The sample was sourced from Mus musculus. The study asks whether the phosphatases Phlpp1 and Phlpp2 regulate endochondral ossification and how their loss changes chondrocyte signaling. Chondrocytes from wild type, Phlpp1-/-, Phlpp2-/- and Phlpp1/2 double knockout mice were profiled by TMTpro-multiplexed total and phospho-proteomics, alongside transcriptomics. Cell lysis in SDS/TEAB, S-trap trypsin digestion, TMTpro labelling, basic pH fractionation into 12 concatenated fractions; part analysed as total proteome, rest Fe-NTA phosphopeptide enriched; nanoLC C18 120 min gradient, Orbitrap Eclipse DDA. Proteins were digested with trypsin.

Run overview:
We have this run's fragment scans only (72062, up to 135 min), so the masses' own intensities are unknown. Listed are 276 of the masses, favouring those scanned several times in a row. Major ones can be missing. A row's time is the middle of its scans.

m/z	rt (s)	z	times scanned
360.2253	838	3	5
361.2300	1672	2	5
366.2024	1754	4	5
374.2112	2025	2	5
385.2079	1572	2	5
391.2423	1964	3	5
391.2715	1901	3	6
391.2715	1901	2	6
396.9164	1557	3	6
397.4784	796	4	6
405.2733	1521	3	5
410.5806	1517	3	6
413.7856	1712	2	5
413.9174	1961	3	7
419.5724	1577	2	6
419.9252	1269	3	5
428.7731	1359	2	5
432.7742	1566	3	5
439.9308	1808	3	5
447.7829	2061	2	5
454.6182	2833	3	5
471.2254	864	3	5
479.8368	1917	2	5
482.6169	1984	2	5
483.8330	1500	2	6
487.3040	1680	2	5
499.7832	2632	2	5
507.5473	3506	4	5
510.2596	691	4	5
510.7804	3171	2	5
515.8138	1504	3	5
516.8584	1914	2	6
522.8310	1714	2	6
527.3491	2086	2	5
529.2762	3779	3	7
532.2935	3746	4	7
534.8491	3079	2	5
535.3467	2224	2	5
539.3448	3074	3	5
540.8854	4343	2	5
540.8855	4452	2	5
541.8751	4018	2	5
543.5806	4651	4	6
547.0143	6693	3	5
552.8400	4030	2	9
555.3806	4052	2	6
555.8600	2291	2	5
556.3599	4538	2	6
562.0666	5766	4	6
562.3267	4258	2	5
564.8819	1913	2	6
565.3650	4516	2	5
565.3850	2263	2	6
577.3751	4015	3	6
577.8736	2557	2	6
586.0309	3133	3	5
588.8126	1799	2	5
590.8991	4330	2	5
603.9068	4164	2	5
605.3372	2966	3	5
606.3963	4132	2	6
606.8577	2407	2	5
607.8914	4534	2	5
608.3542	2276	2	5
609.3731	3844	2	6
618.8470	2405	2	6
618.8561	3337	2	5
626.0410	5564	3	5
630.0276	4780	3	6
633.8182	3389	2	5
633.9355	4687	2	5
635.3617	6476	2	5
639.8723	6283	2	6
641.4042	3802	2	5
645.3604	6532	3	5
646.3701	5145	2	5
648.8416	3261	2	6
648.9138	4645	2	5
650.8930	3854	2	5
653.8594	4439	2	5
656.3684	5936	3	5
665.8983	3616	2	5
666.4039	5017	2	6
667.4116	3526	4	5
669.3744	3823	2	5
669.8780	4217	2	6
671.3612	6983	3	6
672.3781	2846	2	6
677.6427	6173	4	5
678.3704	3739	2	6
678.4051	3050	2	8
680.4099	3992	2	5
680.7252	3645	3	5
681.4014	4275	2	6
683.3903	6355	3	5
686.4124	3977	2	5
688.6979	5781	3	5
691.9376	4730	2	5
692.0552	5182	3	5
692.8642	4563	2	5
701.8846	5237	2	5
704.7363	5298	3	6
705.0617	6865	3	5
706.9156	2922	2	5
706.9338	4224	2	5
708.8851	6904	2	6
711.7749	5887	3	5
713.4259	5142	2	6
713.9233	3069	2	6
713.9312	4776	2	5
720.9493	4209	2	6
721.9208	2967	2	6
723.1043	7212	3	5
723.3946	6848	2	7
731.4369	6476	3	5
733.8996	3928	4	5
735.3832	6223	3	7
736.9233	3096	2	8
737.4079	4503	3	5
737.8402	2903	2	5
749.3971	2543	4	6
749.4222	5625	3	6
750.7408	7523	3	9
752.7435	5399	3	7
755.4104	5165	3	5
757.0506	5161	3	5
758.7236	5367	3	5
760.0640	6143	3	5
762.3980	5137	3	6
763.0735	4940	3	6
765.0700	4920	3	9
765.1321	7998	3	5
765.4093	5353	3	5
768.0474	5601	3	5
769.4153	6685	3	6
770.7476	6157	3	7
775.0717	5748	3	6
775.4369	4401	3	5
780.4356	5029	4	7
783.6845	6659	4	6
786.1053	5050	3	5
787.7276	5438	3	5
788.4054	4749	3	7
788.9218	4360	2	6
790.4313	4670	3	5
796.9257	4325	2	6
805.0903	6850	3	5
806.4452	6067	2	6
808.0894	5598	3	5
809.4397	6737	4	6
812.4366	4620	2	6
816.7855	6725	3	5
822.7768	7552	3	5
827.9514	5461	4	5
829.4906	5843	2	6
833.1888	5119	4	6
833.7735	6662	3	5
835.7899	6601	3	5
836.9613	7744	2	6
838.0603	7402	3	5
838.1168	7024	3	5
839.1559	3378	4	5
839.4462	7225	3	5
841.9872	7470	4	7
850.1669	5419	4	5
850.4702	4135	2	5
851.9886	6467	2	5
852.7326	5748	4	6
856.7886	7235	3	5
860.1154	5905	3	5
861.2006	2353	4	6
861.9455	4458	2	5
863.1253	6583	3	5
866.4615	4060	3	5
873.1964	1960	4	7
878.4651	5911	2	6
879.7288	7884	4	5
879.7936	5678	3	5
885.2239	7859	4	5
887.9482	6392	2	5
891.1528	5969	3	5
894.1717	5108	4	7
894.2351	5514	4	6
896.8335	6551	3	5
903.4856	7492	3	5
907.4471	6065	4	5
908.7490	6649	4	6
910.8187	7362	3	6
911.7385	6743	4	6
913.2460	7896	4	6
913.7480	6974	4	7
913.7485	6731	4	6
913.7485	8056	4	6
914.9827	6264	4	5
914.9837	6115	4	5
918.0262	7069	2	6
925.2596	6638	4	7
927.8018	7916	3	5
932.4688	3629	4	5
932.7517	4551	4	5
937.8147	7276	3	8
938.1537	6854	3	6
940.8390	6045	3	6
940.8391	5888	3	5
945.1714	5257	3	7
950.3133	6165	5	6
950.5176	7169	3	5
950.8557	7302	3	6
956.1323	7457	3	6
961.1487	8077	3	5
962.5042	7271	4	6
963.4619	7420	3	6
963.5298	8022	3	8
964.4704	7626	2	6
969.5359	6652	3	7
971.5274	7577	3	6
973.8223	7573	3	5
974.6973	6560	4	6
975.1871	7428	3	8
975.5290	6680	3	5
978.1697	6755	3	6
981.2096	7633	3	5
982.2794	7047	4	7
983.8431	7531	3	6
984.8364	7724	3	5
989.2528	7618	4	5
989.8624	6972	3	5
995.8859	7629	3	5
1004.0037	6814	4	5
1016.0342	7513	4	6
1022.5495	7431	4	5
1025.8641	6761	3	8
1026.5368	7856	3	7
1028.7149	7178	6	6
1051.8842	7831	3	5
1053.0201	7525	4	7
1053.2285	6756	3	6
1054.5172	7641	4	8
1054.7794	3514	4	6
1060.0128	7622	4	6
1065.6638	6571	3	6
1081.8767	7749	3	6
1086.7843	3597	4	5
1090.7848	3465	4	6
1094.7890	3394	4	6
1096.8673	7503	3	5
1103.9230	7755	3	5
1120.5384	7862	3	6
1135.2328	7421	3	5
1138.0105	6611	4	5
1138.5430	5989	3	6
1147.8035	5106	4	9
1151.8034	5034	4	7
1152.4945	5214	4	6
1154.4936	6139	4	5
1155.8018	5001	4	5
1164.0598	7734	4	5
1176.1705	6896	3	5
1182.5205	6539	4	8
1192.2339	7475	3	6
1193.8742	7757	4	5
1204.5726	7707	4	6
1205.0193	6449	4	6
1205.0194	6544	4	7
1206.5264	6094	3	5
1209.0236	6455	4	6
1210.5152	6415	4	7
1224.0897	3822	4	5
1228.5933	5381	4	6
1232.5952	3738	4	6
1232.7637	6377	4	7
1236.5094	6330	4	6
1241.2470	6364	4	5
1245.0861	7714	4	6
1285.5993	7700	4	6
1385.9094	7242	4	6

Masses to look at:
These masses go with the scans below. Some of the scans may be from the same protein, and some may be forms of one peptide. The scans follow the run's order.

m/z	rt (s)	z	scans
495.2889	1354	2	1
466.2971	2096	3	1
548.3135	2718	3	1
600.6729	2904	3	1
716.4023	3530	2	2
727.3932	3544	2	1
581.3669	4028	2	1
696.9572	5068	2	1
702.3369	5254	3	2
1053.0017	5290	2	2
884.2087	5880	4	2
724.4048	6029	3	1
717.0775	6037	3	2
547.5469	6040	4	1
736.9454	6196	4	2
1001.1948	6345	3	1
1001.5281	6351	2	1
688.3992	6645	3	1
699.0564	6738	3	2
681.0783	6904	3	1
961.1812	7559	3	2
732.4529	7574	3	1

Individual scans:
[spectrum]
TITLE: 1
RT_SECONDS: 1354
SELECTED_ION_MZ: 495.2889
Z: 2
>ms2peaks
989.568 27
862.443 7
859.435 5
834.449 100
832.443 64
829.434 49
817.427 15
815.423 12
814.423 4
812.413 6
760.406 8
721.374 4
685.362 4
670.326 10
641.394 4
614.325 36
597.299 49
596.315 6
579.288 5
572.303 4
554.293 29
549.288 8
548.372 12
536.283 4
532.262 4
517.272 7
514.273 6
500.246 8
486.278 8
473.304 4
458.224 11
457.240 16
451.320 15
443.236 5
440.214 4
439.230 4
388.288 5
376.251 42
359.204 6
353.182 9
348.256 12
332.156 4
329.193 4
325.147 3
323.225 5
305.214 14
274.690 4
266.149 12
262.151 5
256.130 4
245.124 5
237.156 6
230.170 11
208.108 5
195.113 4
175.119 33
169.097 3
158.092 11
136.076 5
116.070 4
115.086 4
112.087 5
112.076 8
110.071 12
Peak identities: 175.119 y1+ +R; 262.151 y2+ +S; 517.272 y5+ +PAS; 614.325 y6+ +P; 376.251 b1+ +[TMTpro]-A; 473.304 b2+ +P; 641.394 b4+ +PA; 158.092 y1-NH3+; 245.124 y2-NH3+; 332.156 y3-NH3+; 500.246 y5-NH3+; 596.315 y6-H2O+; 597.299 y6-NH3+; 348.256 a1+; 486.278 prec-H2O++; 989.568 prec+; 256.130 PAS internal; 266.149 PPA internal; 353.182 PPAS internal; 440.214 PPASS internal; 112.087 imm. R-NH3; 305.214 tag ion
Call: [TMTpro]-APPASSR [likely]

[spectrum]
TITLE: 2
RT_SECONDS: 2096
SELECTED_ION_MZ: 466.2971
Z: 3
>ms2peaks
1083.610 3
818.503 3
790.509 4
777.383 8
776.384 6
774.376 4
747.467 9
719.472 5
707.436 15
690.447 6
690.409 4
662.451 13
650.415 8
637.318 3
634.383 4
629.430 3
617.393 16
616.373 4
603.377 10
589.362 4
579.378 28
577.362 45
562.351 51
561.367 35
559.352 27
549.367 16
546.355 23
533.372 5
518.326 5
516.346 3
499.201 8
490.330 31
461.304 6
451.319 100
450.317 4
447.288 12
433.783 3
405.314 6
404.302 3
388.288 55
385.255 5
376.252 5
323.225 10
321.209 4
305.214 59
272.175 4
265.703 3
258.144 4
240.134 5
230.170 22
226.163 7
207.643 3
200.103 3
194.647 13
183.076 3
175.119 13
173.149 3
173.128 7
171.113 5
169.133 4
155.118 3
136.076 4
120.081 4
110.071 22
Peak identities: 451.319 y1+ +K[TMTpro]; 226.163 y1++; 579.378 y2+ +Q; 650.415 y3+ +A; 707.436 y4+ +G; 490.330 b2+ +K[TMTpro]G; 577.362 b3+ +S; 690.447 b4+ +L; 747.467 b5+ +G; 818.503 b6+ +A; 561.367 y2-H2O+; 562.351 y2-NH3+; 690.409 y4-NH3+; 559.352 b3-H2O+; 405.314 a1+; 549.367 a3+; 662.451 a4+; 719.472 a5+; 790.509 a6+; 171.113 LG internal; 200.103 AQ internal; 240.134 GSL-H2O internal; 258.144 GSL internal; 305.214 tag ion
Call: K[TMTpro]GSLGAQK[TMTpro] [very likely]

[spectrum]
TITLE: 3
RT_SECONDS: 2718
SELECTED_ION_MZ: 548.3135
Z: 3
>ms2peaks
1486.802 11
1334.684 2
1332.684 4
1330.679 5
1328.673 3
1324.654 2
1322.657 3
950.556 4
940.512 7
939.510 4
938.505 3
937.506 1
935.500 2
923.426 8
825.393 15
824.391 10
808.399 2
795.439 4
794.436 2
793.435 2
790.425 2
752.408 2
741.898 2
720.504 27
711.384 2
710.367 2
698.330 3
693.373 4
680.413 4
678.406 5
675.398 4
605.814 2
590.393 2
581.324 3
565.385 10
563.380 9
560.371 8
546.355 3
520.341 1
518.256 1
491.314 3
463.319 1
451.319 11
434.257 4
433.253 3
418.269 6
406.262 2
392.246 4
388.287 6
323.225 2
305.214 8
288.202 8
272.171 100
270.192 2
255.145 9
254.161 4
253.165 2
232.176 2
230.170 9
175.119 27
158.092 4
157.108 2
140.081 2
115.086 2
Peak identities: 451.319 y1+ +K[TMTpro]; 720.504 y3+ +IR; 418.269 y4++ +D; 950.556 y5+ +N[Deamidated]; 392.246 b1+ +[TMTpro]-S; 491.314 b2+ +V; 693.373 b4+ +SD; 808.399 b5+ +N[Deamidated]; 923.426 b6+ +D; 590.393 y2-NH3+; 463.319 a2+; 305.214 tag ion
Call: [TMTpro]-SVSDN[Deamidated]DIRK[TMTpro] [near certain]

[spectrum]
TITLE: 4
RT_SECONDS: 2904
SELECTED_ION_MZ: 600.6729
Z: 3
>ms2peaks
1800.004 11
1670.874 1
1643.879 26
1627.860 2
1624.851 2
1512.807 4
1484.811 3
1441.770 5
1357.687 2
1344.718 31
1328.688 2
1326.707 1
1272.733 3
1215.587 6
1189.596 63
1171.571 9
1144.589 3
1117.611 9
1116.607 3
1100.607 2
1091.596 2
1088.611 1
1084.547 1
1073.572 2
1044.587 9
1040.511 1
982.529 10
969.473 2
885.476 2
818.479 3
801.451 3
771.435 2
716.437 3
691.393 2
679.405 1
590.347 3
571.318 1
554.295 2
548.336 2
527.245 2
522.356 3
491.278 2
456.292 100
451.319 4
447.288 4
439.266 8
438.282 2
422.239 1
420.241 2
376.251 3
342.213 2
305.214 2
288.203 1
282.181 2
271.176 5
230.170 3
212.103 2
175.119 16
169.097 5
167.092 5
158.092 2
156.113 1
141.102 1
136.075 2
Peak identities: 175.119 y1+ +R; 288.203 y2+ +L; 456.292 y4+ +PA; 571.318 y5+ +D; 771.435 y7+ +SI; 885.476 y8+ +N; 982.529 y9+ +P; 376.251 b1+ +[TMTpro]-A; 447.288 b2+ +A; 548.336 b3+ +T; 818.479 b5+ +NR; 1116.607 b8+ +PNS; 1344.718 b10+ +ID; 1441.770 b11+ +P; 1512.807 b12+ +A; 158.092 y1-NH3+; 271.176 y2-NH3+; 342.213 y3-NH3+; 438.282 y4-H2O+; 439.266 y4-NH3+; 554.295 y5-NH3+; 801.451 b5-NH3+; 1326.707 b10-H2O+; 1088.611 a8+; 1484.811 a12+; 1800.004 prec+; 141.102 PA-CO internal; 169.097 PA internal; 212.103 PN internal; 282.181 PAL internal; 527.245 PNSID internal; 305.214 tag ion
Call: [TMTpro]-AATNRPNSIDPALR [near certain]

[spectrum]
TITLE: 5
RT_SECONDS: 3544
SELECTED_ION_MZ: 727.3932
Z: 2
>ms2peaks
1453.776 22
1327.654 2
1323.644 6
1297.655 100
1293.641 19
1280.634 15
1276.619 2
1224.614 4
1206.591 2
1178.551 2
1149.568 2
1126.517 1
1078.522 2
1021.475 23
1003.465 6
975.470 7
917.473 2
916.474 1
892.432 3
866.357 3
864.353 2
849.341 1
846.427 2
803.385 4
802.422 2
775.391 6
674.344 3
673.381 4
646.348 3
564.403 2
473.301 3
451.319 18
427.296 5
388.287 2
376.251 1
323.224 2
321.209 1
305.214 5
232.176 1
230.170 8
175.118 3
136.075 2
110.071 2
Peak identities: 451.319 y1+ +K[TMTpro]; 802.422 y4+ +E[Cation:Na]AE; 376.251 b1+ +[TMTpro]-A; 803.385 b4+ +FEE[Cation:Na]; 1003.465 b6+ +AE; 775.391 a4+; 975.470 a6+; 1453.776 prec+; 305.214 tag ion
Call: [TMTpro]-AFEEAEK[TMTpro], carrying a sodium ion in place of a proton (+21.982 Da) at an undetermined site [toss-up]

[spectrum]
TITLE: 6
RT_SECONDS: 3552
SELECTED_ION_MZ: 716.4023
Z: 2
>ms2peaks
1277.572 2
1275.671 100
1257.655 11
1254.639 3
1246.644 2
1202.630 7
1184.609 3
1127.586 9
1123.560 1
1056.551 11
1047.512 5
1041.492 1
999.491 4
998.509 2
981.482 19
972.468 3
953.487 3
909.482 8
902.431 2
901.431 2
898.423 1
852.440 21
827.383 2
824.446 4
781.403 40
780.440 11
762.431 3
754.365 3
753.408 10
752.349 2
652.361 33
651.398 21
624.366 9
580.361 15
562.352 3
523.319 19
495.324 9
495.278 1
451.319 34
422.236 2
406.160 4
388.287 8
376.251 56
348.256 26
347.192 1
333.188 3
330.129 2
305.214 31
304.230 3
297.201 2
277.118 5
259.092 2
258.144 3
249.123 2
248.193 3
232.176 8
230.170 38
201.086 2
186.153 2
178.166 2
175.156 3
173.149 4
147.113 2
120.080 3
Peak identities: 451.319 y1+ +K[TMTpro]; 580.361 y2+ +E; 651.398 y3+ +A; 780.440 y4+ +E; 909.482 y5+ +E; 1056.551 y6+ +F; 376.251 b1+ +[TMTpro]-A; 523.319 b2+ +F; 652.361 b3+ +E; 781.403 b4+ +E; 852.440 b5+ +A; 981.482 b6+ +E; 562.352 y2-H2O+; 762.431 y4-H2O+; 348.256 a1+; 495.324 a2+; 624.366 a3+; 753.408 a4+; 824.446 a5+; 953.487 a6+; 201.086 EA internal; 249.123 FE-CO internal; 259.092 EE internal; 277.118 FE internal; 330.129 EEA internal; 406.160 FEE internal; 120.080 imm. F; 305.214 tag ion
Call: [TMTpro]-AFEEAEK[TMTpro] [near certain]

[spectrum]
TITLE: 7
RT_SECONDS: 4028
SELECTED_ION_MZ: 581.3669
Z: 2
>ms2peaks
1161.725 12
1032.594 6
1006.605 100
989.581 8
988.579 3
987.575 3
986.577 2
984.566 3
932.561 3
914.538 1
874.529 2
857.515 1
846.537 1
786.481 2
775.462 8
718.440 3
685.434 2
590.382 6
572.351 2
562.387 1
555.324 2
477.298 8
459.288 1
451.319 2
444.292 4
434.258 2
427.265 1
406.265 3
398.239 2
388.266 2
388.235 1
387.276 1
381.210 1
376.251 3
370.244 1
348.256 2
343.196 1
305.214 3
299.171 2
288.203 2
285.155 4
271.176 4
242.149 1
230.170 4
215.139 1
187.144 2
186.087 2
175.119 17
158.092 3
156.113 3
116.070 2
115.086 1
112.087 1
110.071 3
Peak identities: 175.119 y1+ +R; 288.203 y2+ +L; 444.292 y4+ +GV; 572.351 y5+ +Q; 685.434 y6+ +I; 786.481 y7+ +T; 376.251 b1+ +[TMTpro]-A; 477.298 b2+ +T; 590.382 b3+ +I; 718.440 b4+ +Q; 775.462 b5+ +G; 874.529 b6+ +V; 158.092 y1-NH3+; 271.176 y2-NH3+; 370.244 y3-NH3+; 427.265 y4-NH3+; 555.324 y5-NH3+; 459.288 b2-H2O+; 348.256 a1+; 562.387 a3+; 846.537 a6+; 1161.725 prec+; 285.155 QGV internal; 299.171 IQG internal; 343.196 TIQ internal; 398.239 IQGV internal; 112.087 imm. R-NH3; 305.214 tag ion
Call: [TMTpro]-ATIQGVLR [near certain]

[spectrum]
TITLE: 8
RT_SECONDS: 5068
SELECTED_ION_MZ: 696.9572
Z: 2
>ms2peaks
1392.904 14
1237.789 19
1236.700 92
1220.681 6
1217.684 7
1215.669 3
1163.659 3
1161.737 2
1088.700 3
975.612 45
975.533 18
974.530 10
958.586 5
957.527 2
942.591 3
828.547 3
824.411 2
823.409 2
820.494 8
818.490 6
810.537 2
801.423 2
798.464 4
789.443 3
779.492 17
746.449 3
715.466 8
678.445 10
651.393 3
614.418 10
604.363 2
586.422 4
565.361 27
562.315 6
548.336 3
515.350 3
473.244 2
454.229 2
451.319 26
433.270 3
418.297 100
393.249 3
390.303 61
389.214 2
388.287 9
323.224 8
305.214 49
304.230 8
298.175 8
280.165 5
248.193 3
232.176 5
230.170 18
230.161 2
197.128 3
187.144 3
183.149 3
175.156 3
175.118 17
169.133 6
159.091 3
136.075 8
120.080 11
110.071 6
Peak identities: 451.319 y1+ +K[TMTpro]; 565.361 y2+ +N; 678.445 y3+ +I; 779.492 y4+ +T; 975.612 y6+ +PV; 418.297 b1+ +[TMTpro]-L; 515.350 b2+ +P; 614.418 b3+ +V; 715.466 b4+ +T; 828.547 b5+ +I; 942.591 b6+ +N; 548.336 y2-NH3+; 958.586 y6-NH3+; 810.537 b5-H2O+; 390.303 a1+; 586.422 a3+; 1392.904 prec+; 169.133 PV-CO internal; 197.128 PV internal; 280.165 PVT-H2O internal; 298.175 PVT internal; 305.214 tag ion
Call: [TMTpro]-LPVTINK[TMTpro] [near certain]

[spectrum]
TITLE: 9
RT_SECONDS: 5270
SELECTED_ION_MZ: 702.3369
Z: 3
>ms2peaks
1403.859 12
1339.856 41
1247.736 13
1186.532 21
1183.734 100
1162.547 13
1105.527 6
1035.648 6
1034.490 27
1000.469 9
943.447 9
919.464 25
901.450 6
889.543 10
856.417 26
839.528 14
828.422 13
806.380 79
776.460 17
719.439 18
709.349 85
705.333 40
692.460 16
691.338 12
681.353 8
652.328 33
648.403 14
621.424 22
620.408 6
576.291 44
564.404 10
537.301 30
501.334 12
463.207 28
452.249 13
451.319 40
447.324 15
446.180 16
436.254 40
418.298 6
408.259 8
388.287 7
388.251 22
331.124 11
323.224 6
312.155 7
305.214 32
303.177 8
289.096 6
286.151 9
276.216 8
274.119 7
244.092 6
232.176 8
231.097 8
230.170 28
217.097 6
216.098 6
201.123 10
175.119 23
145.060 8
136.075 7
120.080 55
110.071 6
Peak identities: 175.119 y1+ +R; 303.177 y2+ +Q; 463.207 y3+ +C[Carbamidomethyl]; 576.291 y4+ +I; 705.333 y5+ +E; 806.380 y6+ +T; 919.464 y7+ +L; 1034.490 y8+ +D; 1105.527 y9+ +A; 1162.547 y10+ +G; 436.254 b1+ +[TMTpro]-M; 537.301 b2+ +T; 652.328 b3+ +N[Deamidated]; 709.349 b4+ +G; 856.417 b5+ +F; 943.447 b6+ +S; 1000.469 b7+ +G; 1186.532 b9+ +AD; 286.151 y2-NH3+; 446.180 y3-NH3+; 901.450 y7-H2O+; 691.338 b4-H2O+; 408.259 a1+; 681.353 a4+; 828.422 a5+; 145.060 SG internal; 216.098 SGA internal; 231.097 TE internal; 244.092 GAD internal; 274.119 IC[Carbamidomethyl] internal; 289.096 C[Carbamidomethyl]Q internal; 331.124 SGAD internal; 120.080 imm. F; 305.214 tag ion
Call: [TMTpro]-MTN[Deamidated]GFSGADLTEIC[Carbamidomethyl]QR [near certain]

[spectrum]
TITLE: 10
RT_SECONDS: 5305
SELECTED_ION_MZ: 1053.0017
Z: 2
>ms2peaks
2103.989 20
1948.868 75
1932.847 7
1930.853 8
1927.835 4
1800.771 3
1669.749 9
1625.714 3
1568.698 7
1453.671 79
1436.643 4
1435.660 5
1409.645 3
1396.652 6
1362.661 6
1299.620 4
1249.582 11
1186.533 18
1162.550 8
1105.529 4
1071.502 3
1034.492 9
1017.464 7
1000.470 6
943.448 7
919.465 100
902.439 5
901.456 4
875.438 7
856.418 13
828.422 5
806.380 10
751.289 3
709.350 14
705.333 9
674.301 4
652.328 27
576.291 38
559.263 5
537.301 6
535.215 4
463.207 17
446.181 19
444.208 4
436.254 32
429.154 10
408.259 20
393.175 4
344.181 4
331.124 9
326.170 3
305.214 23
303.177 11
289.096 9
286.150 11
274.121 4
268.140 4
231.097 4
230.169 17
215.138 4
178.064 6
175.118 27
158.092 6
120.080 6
The same neutral mass as scan 9, at another charge. The peaks in common include that scan's y3+, y4+, y5+, y6+, y7+, y8+, y9+ and y10+.
Peak identities: 175.118 y1+ +R; 303.177 y2+ +Q; 463.207 y3+ +C[Carbamidomethyl]; 576.291 y4+ +I; 705.333 y5+ +E; 806.380 y6+ +T; 919.465 y7+ +L; 1034.492 y8+ +D; 1105.529 y9+ +A; 1162.550 y10+ +G; 1249.582 y11+ +S; 1396.652 y12+ +F; 1453.671 y13+ +G; 1568.698 y14+ +N[Deamidated]; 1669.749 y15+ +T; 436.254 b1+ +[TMTpro]-M; 537.301 b2+ +T; 652.328 b3+ +N[Deamidated]; 709.350 b4+ +G; 856.418 b5+ +F; 943.448 b6+ +S; 1000.470 b7+ +G; 1071.502 b8+ +A; 1186.533 b9+ +D; 1299.620 b10+ +L; 158.092 y1-NH3+; 286.150 y2-NH3+; 446.181 y3-NH3+; 559.263 y4-NH3+; 901.456 y7-H2O+; 902.439 y7-NH3+; 1017.464 y8-NH3+; 1435.660 y13-H2O+; 1436.643 y13-NH3+; 408.259 a1+; 828.422 a5+; 215.138 LT internal; 231.097 TE internal; 274.121 IC[Carbamidomethyl] internal; 289.096 C[Carbamidomethyl]Q internal; 326.170 LTE-H2O internal; 331.124 SGAD internal; 344.181 LTE internal; 120.080 imm. F; 305.214 tag ion
Call: [TMTpro]-MTN[Deamidated]GFSGADLTEIC[Carbamidomethyl]QR [near certain]

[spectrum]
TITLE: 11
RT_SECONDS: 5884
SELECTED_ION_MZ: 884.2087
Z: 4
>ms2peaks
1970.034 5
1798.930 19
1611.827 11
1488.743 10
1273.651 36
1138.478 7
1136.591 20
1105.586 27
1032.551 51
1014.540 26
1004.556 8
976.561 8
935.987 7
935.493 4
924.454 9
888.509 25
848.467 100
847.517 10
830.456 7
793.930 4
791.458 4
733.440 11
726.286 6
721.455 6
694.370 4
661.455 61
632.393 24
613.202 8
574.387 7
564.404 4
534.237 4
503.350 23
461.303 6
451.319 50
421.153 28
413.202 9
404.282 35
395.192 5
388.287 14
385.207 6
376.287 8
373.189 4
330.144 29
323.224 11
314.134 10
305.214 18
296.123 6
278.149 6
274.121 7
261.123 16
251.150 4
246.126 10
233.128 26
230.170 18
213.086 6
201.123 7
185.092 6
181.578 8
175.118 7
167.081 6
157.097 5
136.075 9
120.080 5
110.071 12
Peak identities: 451.319 y1+ +K[TMTpro]; 564.404 y2+ +I; 661.455 y3+ +P; 847.517 y5+ +GE; 976.561 y6+ +E; 1136.591 y7+ +C[Carbamidomethyl]; 1273.651 y8+ +H; 793.930 y11++ +TVI; 1798.930 y13+ +PD; 935.493 y14++ +A; 404.282 b1+ +[TMTpro]-V; 503.350 b2+ +V; 632.393 b3+ +E; 733.440 b4+ +T; 848.467 b5+ +D; 1032.551 b7+ +PS; 830.456 b5-H2O+; 1014.540 b7-H2O+; 376.287 a1+; 1004.556 a7+; 157.097 PS-CO internal; 167.081 PS-H2O internal; 185.092 PS internal; 201.123 TV internal; 213.086 DP internal; 233.128 PY-CO internal; 246.126 C[Carbamidomethyl]I-CO internal; 251.150 IH internal; 261.123 PY internal; 274.121 C[Carbamidomethyl]I internal; 296.123 TDP-H2O internal; 314.134 TDP internal; 373.189 C[Carbamidomethyl]IV internal; 413.202 PDTV internal; 421.153 PYC[Carbamidomethyl] internal; 534.237 PYC[Carbamidomethyl]I internal; 110.071 imm. H; 136.075 imm. Y; 305.214 tag ion; 935.987 y14++ isotope
Call: [TMTpro]-VVETDPSPYC[Carbamidomethyl]IVAPDTVIHC[Carbamidomethyl]EGEPIK[TMTpro] [near certain]

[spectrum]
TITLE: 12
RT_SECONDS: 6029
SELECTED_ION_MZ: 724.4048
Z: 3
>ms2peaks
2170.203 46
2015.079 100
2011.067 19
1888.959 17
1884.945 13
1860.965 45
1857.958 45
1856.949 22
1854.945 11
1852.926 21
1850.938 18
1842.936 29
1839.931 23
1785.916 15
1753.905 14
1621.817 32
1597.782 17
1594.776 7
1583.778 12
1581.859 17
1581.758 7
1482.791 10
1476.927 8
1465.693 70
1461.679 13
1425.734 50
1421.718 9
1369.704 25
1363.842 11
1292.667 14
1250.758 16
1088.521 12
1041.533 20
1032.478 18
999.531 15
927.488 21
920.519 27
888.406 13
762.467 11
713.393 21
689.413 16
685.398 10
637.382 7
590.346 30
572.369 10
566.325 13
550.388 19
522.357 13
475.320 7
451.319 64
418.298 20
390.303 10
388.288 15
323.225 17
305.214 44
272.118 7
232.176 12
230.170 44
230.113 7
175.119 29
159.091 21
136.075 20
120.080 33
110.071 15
Peak identities: 451.319 y1+ +K[TMTpro]; 550.388 y2+ +V; 1041.533 y6+; 1369.704 y9+ +SIQ; 1482.791 y10+ +I; 1581.859 y11+ +V; 1753.905 y13+ +GD; 418.298 b1+ +[TMTpro]-L; 475.320 b2+ +G; 590.346 b3+ +D; 689.413 b4+ +V; 1621.817 b12+; 390.303 a1+; 305.214 tag ion
Call: [TMTpro]-LGDVISIQPC[Carbamidomethyl]PDVK[TMTpro] and a sodium ion in place of a proton (+21.982 Da), position not fixed by the fragments [very likely]

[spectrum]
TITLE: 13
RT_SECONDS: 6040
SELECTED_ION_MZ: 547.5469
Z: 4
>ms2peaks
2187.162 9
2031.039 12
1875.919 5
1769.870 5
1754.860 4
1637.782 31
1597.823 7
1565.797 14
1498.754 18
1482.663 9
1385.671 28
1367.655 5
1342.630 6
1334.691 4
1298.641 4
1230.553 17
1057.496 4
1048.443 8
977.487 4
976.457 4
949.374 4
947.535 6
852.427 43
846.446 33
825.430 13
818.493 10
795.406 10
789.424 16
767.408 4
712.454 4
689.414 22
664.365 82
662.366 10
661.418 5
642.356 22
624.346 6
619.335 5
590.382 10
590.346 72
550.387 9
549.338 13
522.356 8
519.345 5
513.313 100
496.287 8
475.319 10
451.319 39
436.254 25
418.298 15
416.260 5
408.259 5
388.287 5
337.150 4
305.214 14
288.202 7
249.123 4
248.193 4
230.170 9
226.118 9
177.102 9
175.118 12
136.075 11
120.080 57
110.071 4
Relative to scan 12, the neutral mass is about 15.97 Da heavier. Recurring here: scan 12's b1+, b2+, b3+, b4+, y1+ and y2+. Shifted by that mass: scan 12's b12+ to 1637.782, y6+ to 1057.496, y9+ to 1385.671, y10+ to 1498.754, y11+ to 1597.823.
Peak identities: 451.319 y1+ +K[TMTpro]; 550.387 y2+ +V; 1057.496 y6+; 1298.641 y8+ +IQ; 1385.671 y9+ +S; 1498.754 y10+ +I; 1597.823 y11+ +V; 1769.870 y13+ +GD; 418.298 b1+ +[TMTpro]-L; 475.319 b2+ +G; 590.346 b3+ +D; 689.414 b4+ +V; 1637.782 b12+; 1367.655 y9-H2O+; 661.418 a4+; 2187.162 prec+; 305.214 tag ion
Call: [TMTpro]-LGDVISIQPC[Carbamidomethyl]PDVK[TMTpro] plus a calcium ion in place of two protons (+37.947 Da), site not determined [very likely]

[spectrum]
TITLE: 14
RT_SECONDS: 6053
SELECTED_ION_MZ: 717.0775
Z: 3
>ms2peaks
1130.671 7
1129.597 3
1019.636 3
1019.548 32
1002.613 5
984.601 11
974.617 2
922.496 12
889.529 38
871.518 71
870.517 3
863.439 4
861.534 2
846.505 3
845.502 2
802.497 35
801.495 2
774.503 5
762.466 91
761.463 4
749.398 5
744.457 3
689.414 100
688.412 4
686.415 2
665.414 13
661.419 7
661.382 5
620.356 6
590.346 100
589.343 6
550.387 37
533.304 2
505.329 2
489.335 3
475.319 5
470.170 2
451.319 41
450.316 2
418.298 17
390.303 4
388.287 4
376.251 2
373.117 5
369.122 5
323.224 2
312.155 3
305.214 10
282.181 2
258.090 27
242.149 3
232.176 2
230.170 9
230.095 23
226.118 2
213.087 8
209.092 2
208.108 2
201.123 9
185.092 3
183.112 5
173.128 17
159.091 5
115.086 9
Compared with scan 12, this peptide measures about 21.98 Da lighter. The peaks in common include that scan's b1+, b2+, b3+, b4+, y1+ and y2+. Moved by the same mass: that scan's y6+ to 1019.548.
Peak identities: 451.319 y1+ +K[TMTpro]; 550.387 y2+ +V; 665.414 y3+ +D; 762.466 y4+ +P; 922.496 y5+ +C[Carbamidomethyl]; 1019.548 y6+ +P; 418.298 b1+ +[TMTpro]-L; 475.319 b2+ +G; 590.346 b3+ +D; 689.414 b4+ +V; 802.497 b5+ +I; 889.529 b6+ +S; 1002.613 b7+ +I; 1130.671 b8+ +Q; 744.457 y4-H2O+; 1129.597 y7-H2O+; 871.518 b6-H2O+; 984.601 b7-H2O+; 390.303 a1+; 661.419 a4+; 774.503 a5+; 861.534 a6+; 974.617 a7+; 173.128 IS-CO internal; 183.112 IS-H2O internal; 185.092 PD-CO internal; 201.123 IS internal; 213.087 PD internal; 226.118 QP internal; 230.095 PC[Carbamidomethyl]-CO internal; 242.149 IQ internal; 258.090 PC[Carbamidomethyl] internal; 312.155 PDV internal; 373.117 C[Carbamidomethyl]PD internal; 470.170 PC[Carbamidomethyl]PD internal; 305.214 tag ion
Call: [TMTpro]-LGDVISIQPC[Carbamidomethyl]PDVK[TMTpro] [near certain]

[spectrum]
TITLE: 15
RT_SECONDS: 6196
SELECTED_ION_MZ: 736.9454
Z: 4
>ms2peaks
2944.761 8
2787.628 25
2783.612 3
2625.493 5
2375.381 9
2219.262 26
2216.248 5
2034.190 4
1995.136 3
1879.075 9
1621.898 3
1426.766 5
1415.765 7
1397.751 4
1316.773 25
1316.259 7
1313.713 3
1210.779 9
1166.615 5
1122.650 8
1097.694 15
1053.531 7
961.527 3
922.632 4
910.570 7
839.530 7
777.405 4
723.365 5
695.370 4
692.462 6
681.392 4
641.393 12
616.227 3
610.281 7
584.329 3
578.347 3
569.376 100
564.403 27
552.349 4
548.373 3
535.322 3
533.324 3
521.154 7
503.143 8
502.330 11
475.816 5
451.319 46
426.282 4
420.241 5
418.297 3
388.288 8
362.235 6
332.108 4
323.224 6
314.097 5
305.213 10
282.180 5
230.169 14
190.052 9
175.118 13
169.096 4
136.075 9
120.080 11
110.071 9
Peak identities: 175.118 y1+ +R; 569.376 y5+; 910.570 y8+ +IID; 1122.650 y10+ +PD; 1621.898 y15+; 1995.136 y18+ +FII; 426.282 b2++ +[TMTpro]-K[TMTpro]N; 475.816 b3++ +V; 1097.694 b4+ +F; 1210.779 b5+ +I; 552.349 y5-NH3+; 922.632 a3+; 2944.761 prec+; 282.180 PAI internal; 120.080 imm. F; 305.213 tag ion
Call: [TMTpro]-K[TMTpro]NVFIIGATNRPDIIDPAILR [very likely]

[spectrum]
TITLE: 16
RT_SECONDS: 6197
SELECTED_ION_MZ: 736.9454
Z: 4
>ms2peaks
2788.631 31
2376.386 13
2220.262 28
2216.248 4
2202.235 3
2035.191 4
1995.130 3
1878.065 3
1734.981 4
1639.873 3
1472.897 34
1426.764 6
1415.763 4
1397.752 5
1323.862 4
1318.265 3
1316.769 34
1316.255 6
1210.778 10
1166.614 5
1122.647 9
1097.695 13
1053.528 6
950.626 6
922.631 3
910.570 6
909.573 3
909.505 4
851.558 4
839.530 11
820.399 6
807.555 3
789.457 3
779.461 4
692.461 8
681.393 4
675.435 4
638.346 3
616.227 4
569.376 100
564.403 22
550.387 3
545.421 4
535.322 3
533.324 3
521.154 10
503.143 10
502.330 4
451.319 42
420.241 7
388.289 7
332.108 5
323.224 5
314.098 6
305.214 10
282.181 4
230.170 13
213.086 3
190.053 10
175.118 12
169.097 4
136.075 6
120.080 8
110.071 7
The same precursor as scan 15 and at about the same time. Shared peaks include scan 15's b4+, b5+, y1+, y5+, y8+, y10+ and y18+.
Peak identities: 175.118 y1+ +R; 569.376 y5+; 910.570 y8+ +IID; 1122.647 y10+ +PD; 1734.981 y16+; 1995.130 y18+ +FI; 851.558 b2+ +[TMTpro]-K[TMTpro]N; 950.626 b3+ +V; 1097.695 b4+ +F; 1210.778 b5+ +I; 1323.862 b6+ +I; 2035.191 b13+; 2376.386 b16+ +IID; 922.631 a3+; 282.181 PAI internal; 120.080 imm. F; 305.214 tag ion
Call: [TMTpro]-K[TMTpro]NVFIIGATNRPDIIDPAILR [very likely]

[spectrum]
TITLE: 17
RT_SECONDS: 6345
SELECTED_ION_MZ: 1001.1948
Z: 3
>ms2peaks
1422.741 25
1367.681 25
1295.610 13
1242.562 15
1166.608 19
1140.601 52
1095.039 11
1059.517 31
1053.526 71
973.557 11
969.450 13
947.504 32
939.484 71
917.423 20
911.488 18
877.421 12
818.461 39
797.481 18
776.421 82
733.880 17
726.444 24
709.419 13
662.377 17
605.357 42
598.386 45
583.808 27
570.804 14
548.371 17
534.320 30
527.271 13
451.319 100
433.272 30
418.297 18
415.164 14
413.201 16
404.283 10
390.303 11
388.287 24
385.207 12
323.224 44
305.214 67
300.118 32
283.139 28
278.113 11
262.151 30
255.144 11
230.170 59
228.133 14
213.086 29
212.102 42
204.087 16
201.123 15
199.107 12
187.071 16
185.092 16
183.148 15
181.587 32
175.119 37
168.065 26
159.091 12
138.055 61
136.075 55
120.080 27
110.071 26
Peak identities: 451.319 y1+ +K[TMTpro]; 598.386 y2+ +F; 726.444 y3+ +Q; 797.481 y4+ +A; 1140.601 y7+ +PDM; 570.804 y7++; 1422.741 y10+ +PNA; 433.272 b1+ +[TMTpro]-Q; 534.320 b2+ +T; 605.357 b3+ +A; 662.377 b4+ +G; 776.421 b5+ +N; 939.484 b6+ +Y; 1053.526 b7+ +N; 1166.608 b8+ +L; 1367.681 b10+ +SN; 709.419 y3-NH3+; 911.488 y5-NH3+; 185.092 PD-CO internal; 201.123 LS internal; 212.102 PN internal; 213.086 PD internal; 228.133 NL internal; 278.113 NY internal; 283.139 PNA internal; 415.164 APDM internal; 120.080 imm. F; 136.075 imm. Y; 305.214 tag ion
Call: [TMTpro]-QTAGNYNLSNVLPNAPDMAQFK[TMTpro] [near certain]

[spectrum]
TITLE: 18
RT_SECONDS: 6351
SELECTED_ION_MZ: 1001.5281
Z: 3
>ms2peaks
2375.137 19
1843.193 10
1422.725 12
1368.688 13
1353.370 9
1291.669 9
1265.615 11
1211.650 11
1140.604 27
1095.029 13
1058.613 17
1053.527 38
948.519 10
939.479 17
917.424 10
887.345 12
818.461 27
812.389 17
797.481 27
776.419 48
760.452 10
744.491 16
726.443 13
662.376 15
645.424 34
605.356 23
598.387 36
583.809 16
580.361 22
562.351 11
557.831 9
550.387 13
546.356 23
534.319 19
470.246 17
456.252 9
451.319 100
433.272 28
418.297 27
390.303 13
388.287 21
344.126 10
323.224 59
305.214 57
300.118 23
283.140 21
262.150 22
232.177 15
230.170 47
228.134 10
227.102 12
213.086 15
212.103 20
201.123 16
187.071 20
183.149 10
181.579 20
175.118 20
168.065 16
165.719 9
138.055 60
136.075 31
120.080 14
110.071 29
Peak identities: 451.319 y1+ +K[TMTpro]; 598.387 y2+ +F; 726.443 y3+ +Q; 797.481 y4+ +A; 1140.604 y7+ +PDM; 1211.650 y8+ +A; 1422.725 y10+ +PN; 433.272 b1+ +[TMTpro]-Q; 534.319 b2+ +T; 605.356 b3+ +A; 662.376 b4+ +G; 776.419 b5+ +N; 939.479 b6+ +Y; 1053.527 b7+ +N; 456.252 y5-NH3++; 283.140 PNA internal; 344.126 PDM internal; 120.080 imm. F; 136.075 imm. Y; 305.214 tag ion
Call: [TMTpro]-QTAGNYNLSNVLPNAPDMAQFK[TMTpro] as its M+1 isotope [very likely]

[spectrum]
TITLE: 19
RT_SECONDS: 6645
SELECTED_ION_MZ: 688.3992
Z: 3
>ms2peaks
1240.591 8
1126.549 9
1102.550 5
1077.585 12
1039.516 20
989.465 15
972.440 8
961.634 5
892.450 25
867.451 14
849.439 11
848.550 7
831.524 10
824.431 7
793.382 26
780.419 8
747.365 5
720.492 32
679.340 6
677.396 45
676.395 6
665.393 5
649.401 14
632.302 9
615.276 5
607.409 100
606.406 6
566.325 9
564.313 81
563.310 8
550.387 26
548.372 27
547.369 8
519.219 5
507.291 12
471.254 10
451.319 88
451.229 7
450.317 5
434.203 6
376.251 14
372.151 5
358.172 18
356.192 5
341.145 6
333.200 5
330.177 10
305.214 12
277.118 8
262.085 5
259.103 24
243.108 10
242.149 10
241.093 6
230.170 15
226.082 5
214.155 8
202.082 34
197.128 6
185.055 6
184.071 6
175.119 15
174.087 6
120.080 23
Peak identities: 451.319 y1+ +K[TMTpro]; 550.387 y2+ +V; 607.409 y3+ +G; 720.492 y4+ +I; 848.550 y5+ +Q; 961.634 y6+ +L; 202.082 b2+ +NS; 259.103 b3+ +G; 358.172 b4+ +V; 471.254 b5+ +L; 747.365 b7+ +FE; 989.465 b9+ +NQ; 1102.550 b10+ +L; 831.524 y5-NH3+; 184.071 b2-H2O+; 185.055 b2-NH3+; 241.093 b3-H2O+; 341.145 b4-NH3+; 972.440 b9-NH3+; 174.087 a2+; 330.177 a4+; 214.155 QL-CO internal; 242.149 QL internal; 243.108 NQ internal; 277.118 FE internal; 356.192 NQL internal; 372.151 ENQ internal; 519.219 FENQ internal; 120.080 imm. F; 305.214 tag ion
Call: NSGVLFENQLLQIGVK[TMTpro] [near certain]

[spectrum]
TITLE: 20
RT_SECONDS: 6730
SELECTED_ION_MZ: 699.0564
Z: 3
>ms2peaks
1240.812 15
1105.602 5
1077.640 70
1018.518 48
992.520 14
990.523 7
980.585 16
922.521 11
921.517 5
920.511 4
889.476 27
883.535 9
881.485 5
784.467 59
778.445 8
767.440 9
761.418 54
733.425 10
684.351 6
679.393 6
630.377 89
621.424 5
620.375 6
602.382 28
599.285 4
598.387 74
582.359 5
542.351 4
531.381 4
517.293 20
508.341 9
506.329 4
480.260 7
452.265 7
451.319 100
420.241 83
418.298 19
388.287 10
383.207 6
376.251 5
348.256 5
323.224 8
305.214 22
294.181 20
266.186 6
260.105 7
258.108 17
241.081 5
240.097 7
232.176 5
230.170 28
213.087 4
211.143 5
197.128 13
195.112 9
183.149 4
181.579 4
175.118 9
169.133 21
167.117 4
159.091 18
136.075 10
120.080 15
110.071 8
Peak identities: 451.319 y1+ +K[TMTpro]; 598.387 y2+ +F; 784.467 y3+ +W; 883.535 y4+ +V; 980.585 y5+ +P; 1077.640 y6+ +P; 420.241 b1+ +[TMTpro]-D; 517.293 b2+ +P; 630.377 b3+ +L; 761.418 b4+ +M; 889.476 b5+ +Q; 1018.518 b6+ +E; 767.440 y3-NH3+; 602.382 a3+; 733.425 a4+; 990.523 a6+; 167.117 PP-CO internal; 169.133 PV-CO internal; 183.149 PL-CO internal; 195.112 PP internal; 197.128 PV internal; 211.143 PL internal; 240.097 QE-H2O internal; 258.108 QE internal; 260.105 MQ internal; 294.181 PPV internal; 383.207 PVW internal; 480.260 PPVW internal; 599.285 PLMQE internal; 120.080 imm. F; 159.091 imm. W; 305.214 tag ion
Call: [TMTpro]-DPLMQEPPVWFK[TMTpro] [near certain]

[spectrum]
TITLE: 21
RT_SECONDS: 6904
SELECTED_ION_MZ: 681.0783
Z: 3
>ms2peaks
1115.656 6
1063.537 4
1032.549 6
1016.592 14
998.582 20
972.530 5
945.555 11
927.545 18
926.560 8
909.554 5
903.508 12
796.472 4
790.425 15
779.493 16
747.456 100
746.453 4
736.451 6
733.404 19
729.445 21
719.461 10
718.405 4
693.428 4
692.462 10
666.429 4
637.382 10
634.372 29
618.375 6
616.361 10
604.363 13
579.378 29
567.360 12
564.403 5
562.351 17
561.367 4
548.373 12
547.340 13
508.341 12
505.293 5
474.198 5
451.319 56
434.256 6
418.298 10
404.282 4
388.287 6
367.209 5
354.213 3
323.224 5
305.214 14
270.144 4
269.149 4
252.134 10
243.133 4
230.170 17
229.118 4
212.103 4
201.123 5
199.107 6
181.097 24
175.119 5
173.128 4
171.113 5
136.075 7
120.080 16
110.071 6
Peak identities: 451.319 y1+ +K[TMTpro]; 579.378 y2+ +Q; 692.462 y3+ +L; 779.493 y4+ +S; 926.560 y5+ +F; 418.298 b1+ +[TMTpro]-L; 547.340 b2+ +E; 634.372 b3+ +S; 747.456 b4+ +L; 945.555 b6+ +PT; 1016.592 b7+ +A; 1115.656 b8+ +V; 561.367 y2-H2O+; 562.351 y2-NH3+; 616.361 b3-H2O+; 729.445 b4-H2O+; 927.545 b6-H2O+; 998.582 b7-H2O+; 719.461 a4+; 171.113 AV internal; 173.128 SL-CO internal; 181.097 PT-H2O internal; 199.107 PT internal; 201.123 SL internal; 252.134 PTA-H2O internal; 270.144 PTA internal; 120.080 imm. F; 305.214 tag ion
Call: [TMTpro]-LESLPTAVFSLQK[TMTpro] [near certain]

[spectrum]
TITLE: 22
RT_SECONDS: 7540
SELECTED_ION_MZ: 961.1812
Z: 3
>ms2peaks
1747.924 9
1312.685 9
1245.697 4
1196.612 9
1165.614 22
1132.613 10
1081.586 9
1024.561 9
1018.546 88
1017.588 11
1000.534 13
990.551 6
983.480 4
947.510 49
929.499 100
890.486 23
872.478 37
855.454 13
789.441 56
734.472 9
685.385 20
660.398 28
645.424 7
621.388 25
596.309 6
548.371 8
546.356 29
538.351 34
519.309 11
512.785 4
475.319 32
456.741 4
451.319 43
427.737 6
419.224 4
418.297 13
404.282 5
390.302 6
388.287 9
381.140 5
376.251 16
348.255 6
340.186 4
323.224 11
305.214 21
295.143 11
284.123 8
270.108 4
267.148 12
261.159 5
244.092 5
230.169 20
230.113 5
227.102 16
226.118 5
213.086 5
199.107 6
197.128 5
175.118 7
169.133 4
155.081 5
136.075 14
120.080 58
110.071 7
Peak identities: 451.319 y1+ +K[TMTpro]; 538.351 y2+ +S; 685.385 y3+ +M[Oxidation]; 1024.561 y6+ +PEI; 512.785 y6++; 1081.586 y7+ +G; 1196.612 y8+ +N[Deamidated]; 376.251 b1+ +[TMTpro]-A; 475.319 b2+ +V; 546.356 b3+ +A; 660.398 b4+ +N; 789.441 b5+ +E; 890.486 b6+ +T; 947.510 b7+ +G; 1018.546 b8+ +A; 1165.614 b9+ +F; 1312.685 b10+ +F; 621.388 y3-CH4SO+; 734.472 y4-CH4SO+; 1017.588 y7-CH4SO+; 1132.613 y8-CH4SO+; 1245.697 y9-CH4SO+; 872.478 b6-H2O+; 929.499 b7-H2O+; 1000.534 b8-H2O+; 348.255 a1+; 990.551 a8+; 155.081 GP internal; 199.107 PE-CO internal; 227.102 PE internal; 230.113 TGA internal; 244.092 NE internal; 261.159 FL internal; 267.148 FF-CO internal; 270.108 N[Deamidated]GP internal; 284.123 GPE internal; 295.143 FF internal; 340.186 PEI internal; 120.080 imm. F; 305.214 tag ion
Call: [TMTpro]-AVANETGAFFFLIN[Deamidated]GPEIM[Oxidation]SK[TMTpro] [near certain]

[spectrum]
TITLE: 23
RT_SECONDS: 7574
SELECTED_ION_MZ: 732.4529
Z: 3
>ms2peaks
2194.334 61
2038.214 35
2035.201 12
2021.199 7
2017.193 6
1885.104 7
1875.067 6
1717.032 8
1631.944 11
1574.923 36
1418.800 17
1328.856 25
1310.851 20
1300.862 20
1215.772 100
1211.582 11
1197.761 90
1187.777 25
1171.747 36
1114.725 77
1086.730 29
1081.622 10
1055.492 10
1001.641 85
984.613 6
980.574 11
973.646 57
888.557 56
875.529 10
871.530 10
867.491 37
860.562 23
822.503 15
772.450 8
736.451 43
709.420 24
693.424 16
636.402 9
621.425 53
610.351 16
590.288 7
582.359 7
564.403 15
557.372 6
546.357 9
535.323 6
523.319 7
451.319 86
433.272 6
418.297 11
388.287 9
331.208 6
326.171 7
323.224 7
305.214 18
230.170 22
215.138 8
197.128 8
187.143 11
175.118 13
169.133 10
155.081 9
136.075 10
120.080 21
Peak identities: 451.319 y1+ +K[TMTpro]; 564.403 y2+ +L; 621.425 y3+ +G; 736.451 y4+ +D; 867.491 y5+ +M; 980.574 y6+ +L; 1081.622 y7+ +T; 888.557 b5+; 1001.641 b6+ +L; 1114.725 b7+ +L; 1215.772 b8+ +T; 1328.856 b9+ +L; 1574.923 b11+ +MD; 1631.944 b12+ +G; 709.420 y10-H2O++; 1717.032 y13-H2O+; 557.372 b2-NH3+; 871.530 b5-NH3+; 984.613 b6-NH3+; 1197.761 b8-H2O+; 1310.851 b9-H2O+; 860.562 a5+; 973.646 a6+; 1086.730 a7+; 1187.777 a8+; 1300.862 a9+; 187.143 LT-CO internal; 197.128 LT-H2O internal; 215.138 LT internal; 305.214 tag ion
Call: [TMTpro]-RIVSQLLTLMDGLK[TMTpro] [near certain]

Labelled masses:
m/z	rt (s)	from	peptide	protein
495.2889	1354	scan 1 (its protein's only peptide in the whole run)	[TMTpro]-APPASSR (uncertain)	Magel2, if the peptide is right (rests on one peptide)
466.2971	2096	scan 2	K[TMTpro]GSLGAQK[TMTpro]	Arfgap3
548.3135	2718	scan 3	[TMTpro]-SVSDN[Deamidated]DIRK[TMTpro]	Vcp
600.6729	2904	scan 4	[TMTpro]-AATNRPNSIDPALR	Vcp
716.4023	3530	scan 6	[TMTpro]-AFEEAEK[TMTpro]	Vcp
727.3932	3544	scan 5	[TMTpro]-AFEEAEK[TMTpro] with a sodium ion in place of a proton (+21.982 Da); the site is not settled (only a guess)	Vcp, if the peptide is right
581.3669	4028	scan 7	[TMTpro]-ATIQGVLR	Ap2a1
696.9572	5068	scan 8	[TMTpro]-LPVTINK[TMTpro]	Ap2a1
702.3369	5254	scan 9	[TMTpro]-MTN[Deamidated]GFSGADLTEIC[Carbamidomethyl]QR	Vcp
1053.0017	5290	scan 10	[TMTpro]-MTN[Deamidated]GFSGADLTEIC[Carbamidomethyl]QR	Vcp
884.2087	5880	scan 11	[TMTpro]-VVETDPSPYC[Carbamidomethyl]IVAPDTVIHC[Carbamidomethyl]EGEPIK[TMTpro]	Vcp
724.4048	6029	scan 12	[TMTpro]-LGDVISIQPC[Carbamidomethyl]PDVK[TMTpro] and a sodium ion in place of a proton (+21.982 Da), position not fixed by the fragments	Vcp
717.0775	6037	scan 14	[TMTpro]-LGDVISIQPC[Carbamidomethyl]PDVK[TMTpro]	Vcp
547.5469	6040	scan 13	[TMTpro]-LGDVISIQPC[Carbamidomethyl]PDVK[TMTpro] plus a calcium ion in place of two protons (+37.947 Da), site not determined	Vcp
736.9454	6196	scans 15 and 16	[TMTpro]-K[TMTpro]NVFIIGATNRPDIIDPAILR	Vcp
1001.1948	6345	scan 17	[TMTpro]-QTAGNYNLSNVLPNAPDMAQFK[TMTpro]	Arfgap3
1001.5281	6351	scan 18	[TMTpro]-QTAGNYNLSNVLPNAPDMAQFK[TMTpro] as its M+1 isotope	Arfgap3
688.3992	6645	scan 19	NSGVLFENQLLQIGVK[TMTpro]	Ap2a1
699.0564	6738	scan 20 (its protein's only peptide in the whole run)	[TMTpro]-DPLMQEPPVWFK[TMTpro]	Tmem97 (rests on one peptide)
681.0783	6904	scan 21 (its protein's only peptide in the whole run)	[TMTpro]-LESLPTAVFSLQK[TMTpro]	Lrrc8d (rests on one peptide)
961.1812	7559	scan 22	[TMTpro]-AVANETGAFFFLIN[Deamidated]GPEIM[Oxidation]SK[TMTpro]	Vcp
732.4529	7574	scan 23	[TMTpro]-RIVSQLLTLMDGLK[TMTpro]	Vcp

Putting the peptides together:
- Scans 2, 17 and 18: 2 peptides of ADP-ribosylation factor GTPase-activating protein 3 (Arfgap3, Q9D8S3). These scans cover residues 229-236 and 475-496 of its 523 residues.
- Scans 3, 4, 6, 9, 10, 11, 12, 13, 14, 15, 16, 22 and 23: 9 peptides of Transitional endoplasmic reticulum ATPase (Vcp, Q01853). These scans cover residues 96-109, 165-190, 257-277, 289-295, 323-336, 345-358, 615-635, 678-693 and 746-754 of its 806 residues. Scan 5 may belong here too.
- Scans 7, 8 and 19: 3 peptides of AP-2 complex subunit alpha-1 (Ap2a1, P17426). These scans cover residues 557-564, 751-766 and 857-863 of its 977 residues.